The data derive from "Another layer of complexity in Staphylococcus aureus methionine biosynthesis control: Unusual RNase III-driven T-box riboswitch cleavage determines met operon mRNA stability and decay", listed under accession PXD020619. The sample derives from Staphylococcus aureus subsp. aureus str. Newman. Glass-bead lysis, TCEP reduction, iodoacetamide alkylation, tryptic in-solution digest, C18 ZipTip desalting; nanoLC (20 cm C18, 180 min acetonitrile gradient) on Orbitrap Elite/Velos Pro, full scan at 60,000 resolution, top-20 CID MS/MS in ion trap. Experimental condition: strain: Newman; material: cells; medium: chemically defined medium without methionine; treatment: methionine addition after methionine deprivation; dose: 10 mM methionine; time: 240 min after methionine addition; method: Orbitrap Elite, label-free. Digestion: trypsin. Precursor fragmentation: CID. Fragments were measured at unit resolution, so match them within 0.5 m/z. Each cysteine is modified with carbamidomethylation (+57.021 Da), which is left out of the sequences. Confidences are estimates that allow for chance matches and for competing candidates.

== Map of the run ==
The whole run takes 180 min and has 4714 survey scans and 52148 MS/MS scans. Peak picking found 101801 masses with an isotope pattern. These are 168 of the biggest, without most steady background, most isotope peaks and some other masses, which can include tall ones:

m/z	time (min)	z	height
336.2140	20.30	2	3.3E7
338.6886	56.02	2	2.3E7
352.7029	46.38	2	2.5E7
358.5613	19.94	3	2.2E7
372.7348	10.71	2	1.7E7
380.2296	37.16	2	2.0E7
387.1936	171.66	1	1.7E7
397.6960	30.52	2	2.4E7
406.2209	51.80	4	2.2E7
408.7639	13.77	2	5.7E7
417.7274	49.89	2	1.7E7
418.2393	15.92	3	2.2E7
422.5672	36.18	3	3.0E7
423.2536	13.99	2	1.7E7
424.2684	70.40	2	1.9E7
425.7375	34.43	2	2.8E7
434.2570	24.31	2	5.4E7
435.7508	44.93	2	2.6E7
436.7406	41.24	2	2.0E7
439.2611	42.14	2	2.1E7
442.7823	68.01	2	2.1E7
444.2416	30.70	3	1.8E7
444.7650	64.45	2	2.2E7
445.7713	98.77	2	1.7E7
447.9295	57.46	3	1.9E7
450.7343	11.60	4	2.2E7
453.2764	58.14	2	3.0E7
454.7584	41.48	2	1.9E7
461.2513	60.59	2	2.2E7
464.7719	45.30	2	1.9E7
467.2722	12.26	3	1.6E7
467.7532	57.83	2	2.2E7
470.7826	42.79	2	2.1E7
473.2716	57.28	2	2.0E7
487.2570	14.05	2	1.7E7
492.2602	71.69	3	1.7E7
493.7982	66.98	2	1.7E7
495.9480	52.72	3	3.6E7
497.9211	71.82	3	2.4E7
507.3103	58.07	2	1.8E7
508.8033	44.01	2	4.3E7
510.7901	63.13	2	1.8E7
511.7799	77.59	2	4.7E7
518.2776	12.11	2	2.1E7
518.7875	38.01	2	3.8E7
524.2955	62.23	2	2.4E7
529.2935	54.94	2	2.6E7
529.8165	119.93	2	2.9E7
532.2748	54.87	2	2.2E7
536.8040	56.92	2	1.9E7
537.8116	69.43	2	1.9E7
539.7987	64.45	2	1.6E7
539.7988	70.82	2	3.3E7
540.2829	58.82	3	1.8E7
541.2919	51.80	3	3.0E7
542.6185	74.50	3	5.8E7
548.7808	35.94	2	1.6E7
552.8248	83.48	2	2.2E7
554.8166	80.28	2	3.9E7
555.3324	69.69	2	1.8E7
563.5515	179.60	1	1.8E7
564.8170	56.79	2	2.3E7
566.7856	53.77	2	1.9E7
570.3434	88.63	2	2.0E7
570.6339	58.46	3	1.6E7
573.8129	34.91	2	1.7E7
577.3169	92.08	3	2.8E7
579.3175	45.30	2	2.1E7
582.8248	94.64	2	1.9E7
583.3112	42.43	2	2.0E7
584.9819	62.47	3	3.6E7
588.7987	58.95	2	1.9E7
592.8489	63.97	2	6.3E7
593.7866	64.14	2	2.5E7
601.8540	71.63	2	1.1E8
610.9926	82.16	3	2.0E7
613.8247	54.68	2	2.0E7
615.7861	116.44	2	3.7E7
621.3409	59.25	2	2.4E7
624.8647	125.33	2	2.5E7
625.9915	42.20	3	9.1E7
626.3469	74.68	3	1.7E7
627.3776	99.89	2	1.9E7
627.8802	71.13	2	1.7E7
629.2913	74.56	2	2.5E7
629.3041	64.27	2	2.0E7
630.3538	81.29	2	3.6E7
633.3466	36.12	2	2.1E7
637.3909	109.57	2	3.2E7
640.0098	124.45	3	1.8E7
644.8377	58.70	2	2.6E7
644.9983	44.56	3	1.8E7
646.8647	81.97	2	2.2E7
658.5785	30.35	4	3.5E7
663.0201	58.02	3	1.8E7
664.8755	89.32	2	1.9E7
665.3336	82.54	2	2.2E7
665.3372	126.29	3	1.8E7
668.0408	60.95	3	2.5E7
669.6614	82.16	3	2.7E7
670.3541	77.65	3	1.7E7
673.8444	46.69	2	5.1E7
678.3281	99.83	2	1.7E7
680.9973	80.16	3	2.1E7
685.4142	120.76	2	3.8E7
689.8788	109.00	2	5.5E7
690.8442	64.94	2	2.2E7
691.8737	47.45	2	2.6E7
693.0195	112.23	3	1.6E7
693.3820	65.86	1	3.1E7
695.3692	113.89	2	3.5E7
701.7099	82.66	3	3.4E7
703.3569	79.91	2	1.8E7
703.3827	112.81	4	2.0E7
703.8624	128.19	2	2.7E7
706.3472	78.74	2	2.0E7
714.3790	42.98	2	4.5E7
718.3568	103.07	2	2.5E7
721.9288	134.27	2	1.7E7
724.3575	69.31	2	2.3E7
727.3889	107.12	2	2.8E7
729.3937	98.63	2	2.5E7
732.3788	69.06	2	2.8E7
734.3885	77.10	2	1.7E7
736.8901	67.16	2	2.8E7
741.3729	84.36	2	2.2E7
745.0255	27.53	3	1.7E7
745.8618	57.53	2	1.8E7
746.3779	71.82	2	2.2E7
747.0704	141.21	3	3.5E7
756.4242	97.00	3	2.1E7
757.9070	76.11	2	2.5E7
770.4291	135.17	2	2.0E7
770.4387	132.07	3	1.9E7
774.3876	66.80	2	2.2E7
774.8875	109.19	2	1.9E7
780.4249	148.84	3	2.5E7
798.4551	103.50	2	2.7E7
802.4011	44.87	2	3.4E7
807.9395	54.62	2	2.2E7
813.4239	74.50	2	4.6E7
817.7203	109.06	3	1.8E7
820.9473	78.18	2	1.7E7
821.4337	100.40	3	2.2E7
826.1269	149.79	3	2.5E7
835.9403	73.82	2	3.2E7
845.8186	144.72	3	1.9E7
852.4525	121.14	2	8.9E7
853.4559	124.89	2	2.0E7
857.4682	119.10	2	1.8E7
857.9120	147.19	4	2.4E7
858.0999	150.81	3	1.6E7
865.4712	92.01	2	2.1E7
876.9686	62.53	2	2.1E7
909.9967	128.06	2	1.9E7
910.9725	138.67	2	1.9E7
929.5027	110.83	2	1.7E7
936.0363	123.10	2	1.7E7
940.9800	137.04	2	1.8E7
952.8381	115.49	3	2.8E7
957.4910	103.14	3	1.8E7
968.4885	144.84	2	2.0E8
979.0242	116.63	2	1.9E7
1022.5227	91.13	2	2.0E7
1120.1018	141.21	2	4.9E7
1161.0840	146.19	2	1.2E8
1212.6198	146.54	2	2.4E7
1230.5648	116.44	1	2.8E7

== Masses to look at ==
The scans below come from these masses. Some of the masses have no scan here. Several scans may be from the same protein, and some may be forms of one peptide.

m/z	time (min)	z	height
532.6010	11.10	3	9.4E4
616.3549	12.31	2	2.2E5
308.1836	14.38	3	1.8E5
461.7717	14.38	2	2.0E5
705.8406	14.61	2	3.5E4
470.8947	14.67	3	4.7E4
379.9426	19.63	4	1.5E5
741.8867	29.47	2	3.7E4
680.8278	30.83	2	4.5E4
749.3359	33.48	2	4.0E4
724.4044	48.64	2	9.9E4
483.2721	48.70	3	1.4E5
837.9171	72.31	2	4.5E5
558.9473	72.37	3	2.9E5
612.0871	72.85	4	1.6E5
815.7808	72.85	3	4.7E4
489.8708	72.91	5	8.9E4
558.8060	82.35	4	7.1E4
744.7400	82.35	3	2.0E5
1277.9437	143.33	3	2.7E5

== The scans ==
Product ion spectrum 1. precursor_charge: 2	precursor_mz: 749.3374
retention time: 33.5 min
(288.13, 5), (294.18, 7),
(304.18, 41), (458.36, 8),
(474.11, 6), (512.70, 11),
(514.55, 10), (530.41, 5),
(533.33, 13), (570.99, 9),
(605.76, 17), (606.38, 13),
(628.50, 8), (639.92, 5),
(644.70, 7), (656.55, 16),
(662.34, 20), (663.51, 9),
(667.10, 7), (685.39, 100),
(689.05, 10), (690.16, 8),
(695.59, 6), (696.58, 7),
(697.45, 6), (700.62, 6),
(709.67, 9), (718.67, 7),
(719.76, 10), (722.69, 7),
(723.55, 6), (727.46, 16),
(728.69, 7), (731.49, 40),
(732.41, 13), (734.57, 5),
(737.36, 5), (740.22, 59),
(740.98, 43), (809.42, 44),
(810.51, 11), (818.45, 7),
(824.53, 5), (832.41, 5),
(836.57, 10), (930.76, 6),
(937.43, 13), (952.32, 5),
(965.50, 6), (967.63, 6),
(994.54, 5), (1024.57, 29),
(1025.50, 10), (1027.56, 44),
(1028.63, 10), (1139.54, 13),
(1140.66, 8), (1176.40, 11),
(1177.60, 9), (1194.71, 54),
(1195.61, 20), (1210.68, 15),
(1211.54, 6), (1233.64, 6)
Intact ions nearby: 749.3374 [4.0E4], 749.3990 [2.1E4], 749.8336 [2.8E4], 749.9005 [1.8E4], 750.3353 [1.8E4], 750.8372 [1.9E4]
Hits:
#1 WTADSKFENDER: very strong
From: site-specific DNA-methyltransferase (adenine-specific) (hsdM, A0A0H3K971)
Ion assignments: 740.22 is precursor-H2O++; 1194.71 is b10; 809.42 is y6; 304.18 is y2; 1024.57 is y8; 1195.61 is b10 M+1; 662.34 is y5; 605.76 is y10++; 656.55 is y11++; 1210.68 is y10; 1139.54 is y9; 937.43 is y7; 533.33 is y4; 810.51 is y6 M+1; 1025.50 is y8 M+1; 836.57 is b7; 663.51 is y5 M+1; 1140.66 is y9 M+1; 818.45 is b7-H2O; 1211.54 is y10 M+1; 965.50 is b8; 288.13 is b2

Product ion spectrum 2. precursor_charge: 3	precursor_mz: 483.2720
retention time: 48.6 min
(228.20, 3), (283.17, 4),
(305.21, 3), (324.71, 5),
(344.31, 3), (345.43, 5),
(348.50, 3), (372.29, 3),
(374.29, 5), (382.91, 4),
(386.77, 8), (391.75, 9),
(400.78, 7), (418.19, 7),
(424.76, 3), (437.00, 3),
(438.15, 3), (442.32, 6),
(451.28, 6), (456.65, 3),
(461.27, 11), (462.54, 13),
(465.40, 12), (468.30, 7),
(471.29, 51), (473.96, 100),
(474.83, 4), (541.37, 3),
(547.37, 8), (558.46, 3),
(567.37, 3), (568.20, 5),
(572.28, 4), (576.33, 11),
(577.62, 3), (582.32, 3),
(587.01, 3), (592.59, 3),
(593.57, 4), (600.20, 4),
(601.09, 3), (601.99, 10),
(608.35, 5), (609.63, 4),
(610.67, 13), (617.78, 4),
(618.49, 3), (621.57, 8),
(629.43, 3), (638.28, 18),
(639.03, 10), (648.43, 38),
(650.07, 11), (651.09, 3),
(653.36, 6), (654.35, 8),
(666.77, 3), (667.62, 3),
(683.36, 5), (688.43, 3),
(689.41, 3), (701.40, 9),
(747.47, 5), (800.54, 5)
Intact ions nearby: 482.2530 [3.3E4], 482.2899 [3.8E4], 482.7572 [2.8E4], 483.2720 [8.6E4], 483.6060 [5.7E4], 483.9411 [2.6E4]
Hits:
#1 VKVN[+0.9840]GTTVTELGTK: strong
From: Pseudouridine synthase (rluB, A0A0H3K887)
Ion assignments: 648.43 is y6; 610.67 is y12++; 601.99 is y12-H2O++; 391.75 is b8-H2O++; 701.40 is b7; 547.37 is y5; 400.78 is b8++; 442.32 is b4; 374.29 is y7++; 747.47 is y7; 800.54 is b8; 582.32 is b6-H2O; 424.76 is y8++; 305.21 is y3; 228.20 is b2

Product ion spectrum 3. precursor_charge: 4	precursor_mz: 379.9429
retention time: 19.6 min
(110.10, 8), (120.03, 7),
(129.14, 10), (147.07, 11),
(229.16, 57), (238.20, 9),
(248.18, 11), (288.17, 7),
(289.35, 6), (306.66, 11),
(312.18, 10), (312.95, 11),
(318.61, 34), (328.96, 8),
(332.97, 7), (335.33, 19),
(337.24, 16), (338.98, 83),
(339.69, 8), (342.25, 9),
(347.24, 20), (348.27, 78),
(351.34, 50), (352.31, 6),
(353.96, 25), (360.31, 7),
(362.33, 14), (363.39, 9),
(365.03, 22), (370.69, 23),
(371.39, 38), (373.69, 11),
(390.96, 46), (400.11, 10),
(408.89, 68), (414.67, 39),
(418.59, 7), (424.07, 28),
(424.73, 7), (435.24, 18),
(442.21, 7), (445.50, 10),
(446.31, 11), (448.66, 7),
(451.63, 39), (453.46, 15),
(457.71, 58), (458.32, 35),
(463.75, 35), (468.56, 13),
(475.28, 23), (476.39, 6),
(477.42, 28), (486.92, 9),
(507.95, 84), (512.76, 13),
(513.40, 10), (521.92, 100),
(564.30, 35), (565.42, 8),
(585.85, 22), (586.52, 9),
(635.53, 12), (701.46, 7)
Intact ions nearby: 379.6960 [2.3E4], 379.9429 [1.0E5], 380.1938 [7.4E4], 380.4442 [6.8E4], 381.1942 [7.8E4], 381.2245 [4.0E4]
Hits:
#1 RMFEHFGHQVTK: very strong
From: Pseudouridine synthase (rluB, A0A0H3K887)
Ion assignments: 521.92 is b8++; 348.27 is b8+++; 408.89 is y7++; 457.71 is b11+++; 351.34 is b5++; 390.96 is b9+++; 564.30 is b4; 318.61 is y8+++; 477.42 is y8++; 475.28 is y4; 585.85 is b9++; 347.24 is y3; 335.33 is y6++; 435.24 is b3; 453.46 is b7++; 635.53 is b10++; 248.18 is y2; 147.07 is y1; 129.14 is a1 or y1-H2O; 238.20 is y4++; 565.42 is b4 M+1; 110.10 is imm. H; 701.46 is b5; 288.17 is b2; 120.03 is imm. F; 424.73 is b6++; 476.39 is y4 M+1

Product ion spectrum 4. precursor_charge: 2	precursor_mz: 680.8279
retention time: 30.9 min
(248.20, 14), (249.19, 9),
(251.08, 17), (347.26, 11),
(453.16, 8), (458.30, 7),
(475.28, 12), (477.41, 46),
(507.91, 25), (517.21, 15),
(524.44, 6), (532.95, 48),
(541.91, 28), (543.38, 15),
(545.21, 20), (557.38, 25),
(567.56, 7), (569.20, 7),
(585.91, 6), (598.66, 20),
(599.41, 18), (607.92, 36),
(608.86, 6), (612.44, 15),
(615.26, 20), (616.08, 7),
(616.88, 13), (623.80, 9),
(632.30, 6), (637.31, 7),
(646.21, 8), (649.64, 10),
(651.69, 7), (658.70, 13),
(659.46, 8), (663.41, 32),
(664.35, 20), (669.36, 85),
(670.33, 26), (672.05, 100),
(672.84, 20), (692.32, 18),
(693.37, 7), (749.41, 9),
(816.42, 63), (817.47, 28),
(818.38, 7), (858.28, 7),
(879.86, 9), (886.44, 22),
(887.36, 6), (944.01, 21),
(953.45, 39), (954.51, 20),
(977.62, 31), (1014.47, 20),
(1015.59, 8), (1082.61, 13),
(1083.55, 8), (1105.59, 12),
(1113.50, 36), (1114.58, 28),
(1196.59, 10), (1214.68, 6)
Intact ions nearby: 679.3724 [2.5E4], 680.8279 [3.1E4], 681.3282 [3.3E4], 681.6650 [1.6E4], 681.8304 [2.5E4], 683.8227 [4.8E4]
Relative to scan 3, the neutral mass is about 156.10 Da lighter. Shared peaks include scan 3's y2, y3, y4 and y8++. Moved by the same mass, divided by the ion's charge: scan 3's b5 to 545.21 (b4 here), b9++ to 507.91 (b8++ here), b10++ to 557.38 (b9++ here).
Hits:
#1 MFEHFGHQVTK: very strong
From: Pseudouridine synthase (rluB, A0A0H3K887)
Ion assignments: 672.05 is precursor-H2O++; 669.36 is y6; 816.42 is y7; 532.95 is y9-H2O++; 477.41 is y8++; 953.45 is y8; 607.92 is b10++; 1113.50 is b9; 541.91 is y9++; 817.47 is y7 M+1; 1114.58 is b9 M+1; 670.33 is y6 M+1; 557.38 is b9++; 507.91 is b8++; 886.44 is b7; 954.51 is y8 M+1; 1014.47 is b8; 545.21 is b4; 615.26 is y10++; 692.32 is b5; 251.08 is a2; 517.21 is a4; 612.44 is y5; 248.20 is y2; 1082.61 is y9; 475.28 is y4; 347.26 is y3; 1196.59 is b10-H2O; 749.41 is b6; 1015.59 is b8 M+1; 1083.55 is y9 M+1; 858.28 is a7; 458.30 is y4-NH3; 693.37 is b5 M+1; 1214.68 is b10; 887.36 is b7 M+1

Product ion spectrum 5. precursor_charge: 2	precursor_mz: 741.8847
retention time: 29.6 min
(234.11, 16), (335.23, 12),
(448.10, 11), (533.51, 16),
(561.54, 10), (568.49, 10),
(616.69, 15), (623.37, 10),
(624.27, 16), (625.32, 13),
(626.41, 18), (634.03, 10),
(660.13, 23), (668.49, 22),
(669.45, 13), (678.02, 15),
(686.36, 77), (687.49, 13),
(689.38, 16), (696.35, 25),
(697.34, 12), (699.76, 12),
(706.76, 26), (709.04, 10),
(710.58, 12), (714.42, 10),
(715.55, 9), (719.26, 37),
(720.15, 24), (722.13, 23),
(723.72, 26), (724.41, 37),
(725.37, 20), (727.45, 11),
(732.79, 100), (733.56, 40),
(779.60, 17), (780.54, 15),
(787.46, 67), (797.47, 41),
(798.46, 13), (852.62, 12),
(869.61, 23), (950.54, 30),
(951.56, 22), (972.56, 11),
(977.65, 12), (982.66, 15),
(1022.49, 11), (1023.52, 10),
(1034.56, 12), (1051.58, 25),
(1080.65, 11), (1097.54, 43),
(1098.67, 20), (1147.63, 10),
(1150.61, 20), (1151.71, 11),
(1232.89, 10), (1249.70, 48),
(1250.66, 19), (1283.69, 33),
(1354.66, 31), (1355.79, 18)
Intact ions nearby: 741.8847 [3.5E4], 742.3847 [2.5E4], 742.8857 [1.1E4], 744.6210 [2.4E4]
Hits:
#1 KAGEFYTPQQVSK: very strong
From: site-specific DNA-methyltransferase (adenine-specific) (hsdM, A0A0H3K971)
Ion assignments: 732.79 is precursor-H2O++; 686.36 is y6; 787.46 is y7; 1249.70 is b11; 1097.54 is y9; 797.47 is b7; 1283.69 is y11; 1354.66 is y12; 950.54 is y8; 696.35 is b6; 951.56 is y8 M+1; 1150.61 is b10; 1098.67 is y9 M+1; 1250.66 is b11 M+1; 1355.79 is y12 M+1; 234.11 is y2; 678.02 is y12++; 798.46 is b7 M+1; 687.49 is y6 M+1; 697.34 is b6 M+1; 1022.49 is b9; 1151.71 is b10 M+1

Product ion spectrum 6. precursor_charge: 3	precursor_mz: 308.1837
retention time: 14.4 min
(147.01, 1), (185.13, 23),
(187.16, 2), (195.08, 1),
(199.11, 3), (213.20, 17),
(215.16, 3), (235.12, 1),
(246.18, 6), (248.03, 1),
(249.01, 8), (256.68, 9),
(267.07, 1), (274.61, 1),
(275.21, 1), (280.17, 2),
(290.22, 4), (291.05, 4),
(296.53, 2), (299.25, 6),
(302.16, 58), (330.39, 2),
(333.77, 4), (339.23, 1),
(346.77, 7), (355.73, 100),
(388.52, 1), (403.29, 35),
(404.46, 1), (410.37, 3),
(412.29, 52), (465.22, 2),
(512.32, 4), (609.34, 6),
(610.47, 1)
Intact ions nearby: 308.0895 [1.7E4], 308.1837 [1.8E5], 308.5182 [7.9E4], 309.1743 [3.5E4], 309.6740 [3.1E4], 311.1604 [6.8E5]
Hits:
#1 VLTPHEVK: very strong
From: Pseudouridine synthase (rluB, A0A0H3K887)
Ion assignments: 355.73 is y6++; 302.16 is precursor-H2O+++; 412.29 is y7++; 403.29 is y7-H2O++; 185.13 is a2; 213.20 is b2; 256.68 is y4++; 346.77 is y6-H2O++; 609.34 is y5; 246.18 is y2; 512.32 is y4; 610.47 is y5 M+1

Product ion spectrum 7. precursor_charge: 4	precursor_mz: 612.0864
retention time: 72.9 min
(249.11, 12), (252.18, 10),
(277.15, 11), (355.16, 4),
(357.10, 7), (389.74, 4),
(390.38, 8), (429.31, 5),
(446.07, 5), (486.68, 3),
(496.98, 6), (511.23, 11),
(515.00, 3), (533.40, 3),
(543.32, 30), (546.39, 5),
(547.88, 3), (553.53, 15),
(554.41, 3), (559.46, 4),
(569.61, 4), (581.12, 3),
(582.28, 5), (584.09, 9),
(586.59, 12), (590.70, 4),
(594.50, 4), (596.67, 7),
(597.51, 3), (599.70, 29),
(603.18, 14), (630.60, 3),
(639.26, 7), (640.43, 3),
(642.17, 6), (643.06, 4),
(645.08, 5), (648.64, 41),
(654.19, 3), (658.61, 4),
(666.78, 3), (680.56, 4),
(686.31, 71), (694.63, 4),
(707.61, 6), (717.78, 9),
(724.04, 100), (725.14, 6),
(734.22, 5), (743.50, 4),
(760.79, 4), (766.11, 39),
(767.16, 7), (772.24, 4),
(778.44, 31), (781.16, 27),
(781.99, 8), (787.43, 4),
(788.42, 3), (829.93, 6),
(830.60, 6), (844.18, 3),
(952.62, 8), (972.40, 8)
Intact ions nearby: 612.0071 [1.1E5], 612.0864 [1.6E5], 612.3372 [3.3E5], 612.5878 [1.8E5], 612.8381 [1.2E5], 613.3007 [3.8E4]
Hits:
#1 IYILFHKPTQVITSVSDDRGR: very strong
From: Pseudouridine synthase (rluB, A0A0H3K887)
Ion assignments: 724.04 is y19+++; 686.31 is y18+++; 648.64 is y17+++ or b17+++; 766.11 is y14++; 778.44 is b13++ or y20+++; 599.70 is y16+++; 553.53 is y10++; 603.18 is y11++; 249.11 is a2; 511.23 is y14+++; 277.15 is b2; 252.18 is y4++ or b4++; 717.78 is y13++ or y19-H2O+++; 972.40 is y17++ or b17++; 390.38 is b3; 829.93 is y15++

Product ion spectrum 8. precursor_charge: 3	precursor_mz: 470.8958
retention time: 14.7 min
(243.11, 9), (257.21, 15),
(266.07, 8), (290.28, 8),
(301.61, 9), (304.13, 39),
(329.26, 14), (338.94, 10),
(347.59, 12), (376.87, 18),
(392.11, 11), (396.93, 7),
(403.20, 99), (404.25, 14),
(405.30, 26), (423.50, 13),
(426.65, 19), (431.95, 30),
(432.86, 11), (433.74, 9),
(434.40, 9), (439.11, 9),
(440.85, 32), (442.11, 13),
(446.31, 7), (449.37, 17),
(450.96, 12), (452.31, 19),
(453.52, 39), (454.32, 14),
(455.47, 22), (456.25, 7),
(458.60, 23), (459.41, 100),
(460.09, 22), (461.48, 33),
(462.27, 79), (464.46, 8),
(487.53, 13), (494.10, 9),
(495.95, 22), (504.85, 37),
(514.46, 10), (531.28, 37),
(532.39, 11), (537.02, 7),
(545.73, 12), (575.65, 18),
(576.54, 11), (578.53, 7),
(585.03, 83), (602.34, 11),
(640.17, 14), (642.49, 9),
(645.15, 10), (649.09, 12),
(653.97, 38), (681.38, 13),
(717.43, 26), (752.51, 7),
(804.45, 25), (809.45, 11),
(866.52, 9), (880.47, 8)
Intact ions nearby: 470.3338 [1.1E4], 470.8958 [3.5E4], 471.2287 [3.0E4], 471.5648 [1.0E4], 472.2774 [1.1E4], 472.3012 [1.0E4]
Hits:
#1 NQNHLSDAQVER: very strong
From: site-specific DNA-methyltransferase (adenine-specific) (hsdM, A0A0H3K971)
Ion assignments: 459.41 is y8++; 403.20 is y3; 585.03 is y10++; 304.13 is y2; 531.28 is y4; 504.85 is b9++; 440.85 is b8++; 717.43 is y6; 405.30 is b7++; 804.45 is y7; 404.25 is y3 M+1; 649.09 is y11++; 347.59 is b6++; 602.34 is y5; 532.39 is y4 M+1; 243.11 is b2; 301.61 is y5++; 494.10 is b4; 880.47 is b8

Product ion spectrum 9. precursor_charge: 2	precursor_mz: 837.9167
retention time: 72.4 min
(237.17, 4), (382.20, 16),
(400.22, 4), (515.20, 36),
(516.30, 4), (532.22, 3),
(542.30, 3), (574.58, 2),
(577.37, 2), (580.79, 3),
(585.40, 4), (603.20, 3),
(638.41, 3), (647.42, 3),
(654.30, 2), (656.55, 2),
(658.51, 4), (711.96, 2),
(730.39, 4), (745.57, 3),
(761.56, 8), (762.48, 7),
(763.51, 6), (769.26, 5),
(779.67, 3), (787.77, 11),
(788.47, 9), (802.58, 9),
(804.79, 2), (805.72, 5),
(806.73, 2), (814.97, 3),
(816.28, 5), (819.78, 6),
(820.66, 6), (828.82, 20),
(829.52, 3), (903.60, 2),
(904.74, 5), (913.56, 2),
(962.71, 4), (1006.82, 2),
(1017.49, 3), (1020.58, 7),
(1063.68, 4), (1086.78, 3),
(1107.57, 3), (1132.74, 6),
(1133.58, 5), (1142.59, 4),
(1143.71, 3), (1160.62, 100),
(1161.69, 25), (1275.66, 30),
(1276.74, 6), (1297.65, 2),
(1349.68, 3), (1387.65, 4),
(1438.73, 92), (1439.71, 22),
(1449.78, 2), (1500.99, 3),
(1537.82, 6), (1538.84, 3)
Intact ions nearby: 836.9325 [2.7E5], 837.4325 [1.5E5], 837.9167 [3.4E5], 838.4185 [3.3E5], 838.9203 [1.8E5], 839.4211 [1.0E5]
Hits:
#1 HVYDPTCGSGSLLLR: very strong
From: site-specific DNA-methyltransferase (adenine-specific) (hsdM, A0A0H3K971)
Ion assignments: 1160.62 is y11; 1438.73 is y13; 515.20 is b4; 1275.66 is y12; 1161.69 is y11 M+1; 1439.71 is y13 M+1; 828.82 is precursor-H2O++; 382.20 is b3-H2O; 802.58 is y8; 1276.74 is y12 M+1; 1537.82 is y14; 400.22 is b3; 658.51 is y6; 237.17 is b2; 1142.59 is y11-H2O; 1063.68 is y10; 516.30 is b4 M+1; 1387.65 is b13; 1143.71 is y11-H2O M+1; 745.57 is y7; 580.79 is y11++; 1017.49 is b9; 1538.84 is y14 M+1

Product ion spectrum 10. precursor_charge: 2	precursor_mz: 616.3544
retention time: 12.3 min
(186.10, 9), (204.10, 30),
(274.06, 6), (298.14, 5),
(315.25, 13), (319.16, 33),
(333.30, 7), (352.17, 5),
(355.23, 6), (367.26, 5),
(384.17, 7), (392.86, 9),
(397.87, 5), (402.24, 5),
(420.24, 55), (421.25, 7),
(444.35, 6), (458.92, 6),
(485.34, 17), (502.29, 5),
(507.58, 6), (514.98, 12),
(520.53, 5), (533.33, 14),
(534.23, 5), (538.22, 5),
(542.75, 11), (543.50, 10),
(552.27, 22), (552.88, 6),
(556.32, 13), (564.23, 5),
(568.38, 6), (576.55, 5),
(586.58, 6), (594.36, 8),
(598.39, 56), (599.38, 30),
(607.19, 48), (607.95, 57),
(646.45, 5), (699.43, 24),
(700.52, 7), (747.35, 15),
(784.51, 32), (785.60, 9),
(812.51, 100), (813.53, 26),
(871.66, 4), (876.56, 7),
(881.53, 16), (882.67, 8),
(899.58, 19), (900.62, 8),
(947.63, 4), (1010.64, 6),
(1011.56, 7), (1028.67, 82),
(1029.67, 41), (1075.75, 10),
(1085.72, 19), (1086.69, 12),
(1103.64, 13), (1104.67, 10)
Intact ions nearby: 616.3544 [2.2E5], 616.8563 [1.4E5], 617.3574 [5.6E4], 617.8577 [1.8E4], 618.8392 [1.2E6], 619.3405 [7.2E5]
Hits:
#1 RKAETLISEGK: very strong
From: Pseudouridine synthase (rluB, A0A0H3K887)
Ion assignments: 812.51 is b7; 1028.67 is b9; 420.24 is y4; 607.19 is precursor-H2O++; 1029.67 is b9 M+1; 204.10 is y2; 813.53 is b7 M+1; 699.43 is b6; 899.58 is b8; 1085.72 is b10; 485.34 is b4; 881.53 is b8-H2O; 747.35 is y7; 533.33 is y5; 315.25 is y3-H2O; 1086.69 is b10 M+1; 514.98 is b9++; 1075.75 is y10; 186.10 is y2-H2O; 900.62 is b8 M+1; 1011.56 is b9-NH3; 700.52 is b6 M+1; 333.30 is y3; 421.25 is y4 M+1; 876.56 is y8; 568.38 is b5-H2O; 1010.64 is b9-H2O; 646.45 is y6; 534.23 is y5 M+1; 402.24 is y4-H2O; 871.66 is a8; 947.63 is y9

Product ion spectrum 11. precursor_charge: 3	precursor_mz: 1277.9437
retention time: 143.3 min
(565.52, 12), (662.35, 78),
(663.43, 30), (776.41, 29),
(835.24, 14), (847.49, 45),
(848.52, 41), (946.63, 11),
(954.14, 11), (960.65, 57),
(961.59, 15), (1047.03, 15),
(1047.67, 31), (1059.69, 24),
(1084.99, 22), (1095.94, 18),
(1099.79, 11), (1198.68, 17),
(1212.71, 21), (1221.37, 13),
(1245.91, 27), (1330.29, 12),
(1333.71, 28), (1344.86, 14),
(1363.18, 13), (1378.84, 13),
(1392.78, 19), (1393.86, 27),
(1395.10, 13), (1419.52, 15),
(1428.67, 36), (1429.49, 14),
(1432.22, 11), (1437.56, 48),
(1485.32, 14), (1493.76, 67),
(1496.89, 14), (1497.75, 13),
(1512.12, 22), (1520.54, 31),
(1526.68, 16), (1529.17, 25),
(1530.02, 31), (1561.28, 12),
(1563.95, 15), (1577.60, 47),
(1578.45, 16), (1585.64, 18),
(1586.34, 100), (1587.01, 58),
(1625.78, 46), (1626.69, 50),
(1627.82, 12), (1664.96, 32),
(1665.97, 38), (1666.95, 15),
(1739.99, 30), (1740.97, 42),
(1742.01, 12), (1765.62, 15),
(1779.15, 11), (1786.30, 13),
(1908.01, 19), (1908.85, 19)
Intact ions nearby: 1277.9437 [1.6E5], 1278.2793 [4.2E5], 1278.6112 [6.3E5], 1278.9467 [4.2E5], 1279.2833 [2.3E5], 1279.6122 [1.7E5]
Hits:
#1 YENFDIRNDDTLENPAFLGNTFDAVIANPPYSAK: strong
From: site-specific DNA-methyltransferase (adenine-specific) (hsdM, A0A0H3K971)
Ion assignments: 662.35 is y6; 1493.76 is y14; 960.65 is y9; 1626.69 is b13 M+1; 1625.78 is b13; 847.49 is y8; 1665.97 is y16 M+1; 1664.96 is y16; 663.43 is y6 M+1; 1739.99 is b14; 776.41 is y7; 1245.91 is y12; 1529.17 is b27++; 1059.69 is y10; 1084.99 is b18++; 1392.78 is y13; 1908.01 is b16; 1908.85 is b16 M+1; 1585.64 is b28++; 961.59 is y9 M+1; 1047.03 is y20++; 1496.89 is b12; 1497.75 is b12 M+1; 565.52 is y5

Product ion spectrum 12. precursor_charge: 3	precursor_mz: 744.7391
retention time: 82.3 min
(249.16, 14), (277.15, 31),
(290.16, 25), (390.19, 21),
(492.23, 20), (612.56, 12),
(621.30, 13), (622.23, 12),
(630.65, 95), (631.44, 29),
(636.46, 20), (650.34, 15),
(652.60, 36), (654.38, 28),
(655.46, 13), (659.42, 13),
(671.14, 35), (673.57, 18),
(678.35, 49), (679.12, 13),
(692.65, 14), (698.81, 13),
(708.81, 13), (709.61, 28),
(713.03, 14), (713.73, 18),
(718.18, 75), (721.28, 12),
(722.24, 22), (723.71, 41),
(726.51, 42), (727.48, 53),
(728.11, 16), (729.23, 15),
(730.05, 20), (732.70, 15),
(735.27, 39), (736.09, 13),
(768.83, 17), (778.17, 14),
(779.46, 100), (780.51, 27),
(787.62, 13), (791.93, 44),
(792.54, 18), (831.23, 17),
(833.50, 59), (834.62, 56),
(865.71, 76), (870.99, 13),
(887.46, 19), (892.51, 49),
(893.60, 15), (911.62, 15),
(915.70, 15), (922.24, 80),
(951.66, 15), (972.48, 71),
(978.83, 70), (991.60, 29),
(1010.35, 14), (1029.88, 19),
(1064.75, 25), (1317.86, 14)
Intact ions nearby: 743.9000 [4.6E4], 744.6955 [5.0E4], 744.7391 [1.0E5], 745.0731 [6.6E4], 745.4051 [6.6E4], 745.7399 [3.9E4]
Against scan 7, this peptide measures about 213.12 Da lighter. The peaks in common include scan 7's b2. Shifted by that mass, divided by the ion's charge: that scan's y14++ to 659.42 (y12++ here), y15++ to 723.71 (y13++ here).
Hits:
#1 IYILFHKPTQVITSVSDDR: very strong
From: Pseudouridine synthase (rluB, A0A0H3K887)
Ion assignments: 779.46 is y7; 922.24 is y16++; 865.71 is y15++; 972.48 is b17++; 978.83 is y17++; 727.48 is b12++; 678.35 is y6; 892.51 is y8; 791.93 is y14++; 723.71 is y13++; 671.14 is b11++; 277.15 is b2; 991.60 is y9; 780.51 is y7 M+1; 290.16 is y2; 390.19 is b3 or y7++; 492.23 is y4; 1029.88 is b18++; 915.70 is b7; 650.34 is b5 or y12-H2O++; 893.60 is y8 M+1; 1317.86 is y12; 249.16 is a2; 778.17 is b13++; 787.62 is b6; 870.99 is b15++; 659.42 is y12++; 621.30 is b10++; 612.56 is b10-H2O++

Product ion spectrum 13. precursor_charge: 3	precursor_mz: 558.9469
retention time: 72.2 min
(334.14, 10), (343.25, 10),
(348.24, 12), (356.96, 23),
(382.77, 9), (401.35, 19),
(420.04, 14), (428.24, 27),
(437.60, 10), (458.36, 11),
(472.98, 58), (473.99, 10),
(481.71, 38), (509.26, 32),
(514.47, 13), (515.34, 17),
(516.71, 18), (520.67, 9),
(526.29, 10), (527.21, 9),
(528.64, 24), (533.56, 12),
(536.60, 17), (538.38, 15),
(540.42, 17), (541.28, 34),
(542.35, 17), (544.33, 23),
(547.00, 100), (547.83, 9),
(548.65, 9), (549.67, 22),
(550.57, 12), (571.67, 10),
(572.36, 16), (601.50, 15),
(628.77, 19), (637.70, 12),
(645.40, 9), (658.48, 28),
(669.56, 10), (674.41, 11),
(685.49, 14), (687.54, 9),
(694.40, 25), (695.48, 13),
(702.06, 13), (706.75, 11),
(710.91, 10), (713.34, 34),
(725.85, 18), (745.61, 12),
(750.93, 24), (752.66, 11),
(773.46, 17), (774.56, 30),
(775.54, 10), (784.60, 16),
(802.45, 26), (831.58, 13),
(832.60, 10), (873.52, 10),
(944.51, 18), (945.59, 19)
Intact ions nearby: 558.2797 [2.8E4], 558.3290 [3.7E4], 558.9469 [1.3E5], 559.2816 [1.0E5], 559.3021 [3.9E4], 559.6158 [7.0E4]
Same neutral mass as scan 9, at another charge and at about the same time. The peaks in common include scan 9's b4, y6 and y8.
Hits:
#1 HVYDPTCGSGSLLLR: very strong
From: site-specific DNA-methyltransferase (adenine-specific) (hsdM, A0A0H3K971)
Ion assignments: 472.98 is y9-H2O++; 481.71 is y9++; 713.34 is b6; 509.26 is b9++; 658.48 is y6; 802.45 is y8; 694.40 is b13++; 750.93 is b14++; 401.35 is y3; 515.34 is b4; 601.50 is y5; 514.47 is y4

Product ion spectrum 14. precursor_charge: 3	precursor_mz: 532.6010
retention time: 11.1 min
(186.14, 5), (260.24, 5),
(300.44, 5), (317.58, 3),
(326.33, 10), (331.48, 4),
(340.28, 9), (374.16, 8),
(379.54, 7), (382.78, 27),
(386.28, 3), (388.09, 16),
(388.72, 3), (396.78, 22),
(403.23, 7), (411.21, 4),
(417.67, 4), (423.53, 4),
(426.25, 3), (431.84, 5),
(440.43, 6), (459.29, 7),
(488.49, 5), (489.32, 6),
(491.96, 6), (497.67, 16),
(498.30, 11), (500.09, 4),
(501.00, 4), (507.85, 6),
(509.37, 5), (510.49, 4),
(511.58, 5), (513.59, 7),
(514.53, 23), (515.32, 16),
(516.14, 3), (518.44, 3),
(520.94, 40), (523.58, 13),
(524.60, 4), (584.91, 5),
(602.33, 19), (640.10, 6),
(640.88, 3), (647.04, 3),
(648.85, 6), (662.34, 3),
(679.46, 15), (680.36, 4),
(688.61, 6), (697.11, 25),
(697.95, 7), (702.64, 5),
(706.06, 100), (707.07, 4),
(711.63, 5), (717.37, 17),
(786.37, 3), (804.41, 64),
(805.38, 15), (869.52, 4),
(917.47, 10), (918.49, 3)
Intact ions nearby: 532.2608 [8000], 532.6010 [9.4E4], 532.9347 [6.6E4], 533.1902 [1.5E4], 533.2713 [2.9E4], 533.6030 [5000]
Against scan 8, the neutral mass is about 185.12 Da heavier. Recurring here: scan 8's y3, y5, y6, y7, y8++, y10++ and y11++. Moved by the same mass, divided by the ion's charge: scan 8's b4 to 679.46 (b6 here), b6++ to 440.43 (b8++ here), b7++ to 497.67 (b9++ here).
Hits:
#1 GKNQNHLSDAQVER: very strong
From: site-specific DNA-methyltransferase (adenine-specific) (hsdM, A0A0H3K971)
Ion assignments: 706.06 is y12++; 804.41 is y7; 396.78 is b7++; 602.33 is y5; 717.37 is y6; 497.67 is b9++; 679.46 is b6; 805.38 is y7 M+1; 917.47 is y8; 340.28 is b6++; 403.23 is y3; 459.29 is y8++; 440.43 is b8++; 648.85 is y11++; 584.91 is y10++; 186.14 is b2; 411.21 is b4-NH3; 680.36 is b6 M+1; 918.49 is y8 M+1; 662.34 is b6-NH3

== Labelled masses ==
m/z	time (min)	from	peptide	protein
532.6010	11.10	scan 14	GKNQNHLSDAQVER	hsdM
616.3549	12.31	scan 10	RKAETLISEGK	rluB
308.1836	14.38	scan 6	VLTPHEVK	rluB
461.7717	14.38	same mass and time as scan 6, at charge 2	VLTPHEVK	rluB
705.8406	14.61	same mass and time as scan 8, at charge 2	NQNHLSDAQVER	hsdM
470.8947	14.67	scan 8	NQNHLSDAQVER	hsdM
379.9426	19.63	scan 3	RMFEHFGHQVTK	rluB
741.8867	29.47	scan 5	KAGEFYTPQQVSK	hsdM
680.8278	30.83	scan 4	MFEHFGHQVTK	rluB
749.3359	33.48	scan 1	WTADSKFENDER	hsdM
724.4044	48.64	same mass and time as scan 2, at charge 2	VKVN[+0.9840]GTTVTELGTK	rluB
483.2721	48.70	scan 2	VKVN[+0.9840]GTTVTELGTK	rluB
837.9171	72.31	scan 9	HVYDPTCGSGSLLLR	hsdM
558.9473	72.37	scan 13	HVYDPTCGSGSLLLR	hsdM
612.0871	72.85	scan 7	IYILFHKPTQVITSVSDDRGR	rluB
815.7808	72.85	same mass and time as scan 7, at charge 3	IYILFHKPTQVITSVSDDRGR	rluB
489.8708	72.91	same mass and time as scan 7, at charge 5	IYILFHKPTQVITSVSDDRGR	rluB
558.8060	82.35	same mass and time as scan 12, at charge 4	IYILFHKPTQVITSVSDDR	rluB
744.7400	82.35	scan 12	IYILFHKPTQVITSVSDDR	rluB
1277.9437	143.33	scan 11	YENFDIRNDDTLENPAFLGNTFDAVIANPPYSAK	hsdM

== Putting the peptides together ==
- Scans 1, 5, 8, 9, 11, 13 and 14: 6 peptides of site-specific DNA-methyltransferase (adenine-specific) (hsdM, A0A0H3K971). These scans cover residues 260-272, 287-301, 335-380 and 485-498 of its 579 residues.
- Scans 2, 3, 4, 6, 7, 10 and 12: 7 peptides of Pseudouridine synthase (rluB, A0A0H3K887). These scans cover residues 21-45, 65-85, 196-207 and 228-235 of its 245 residues.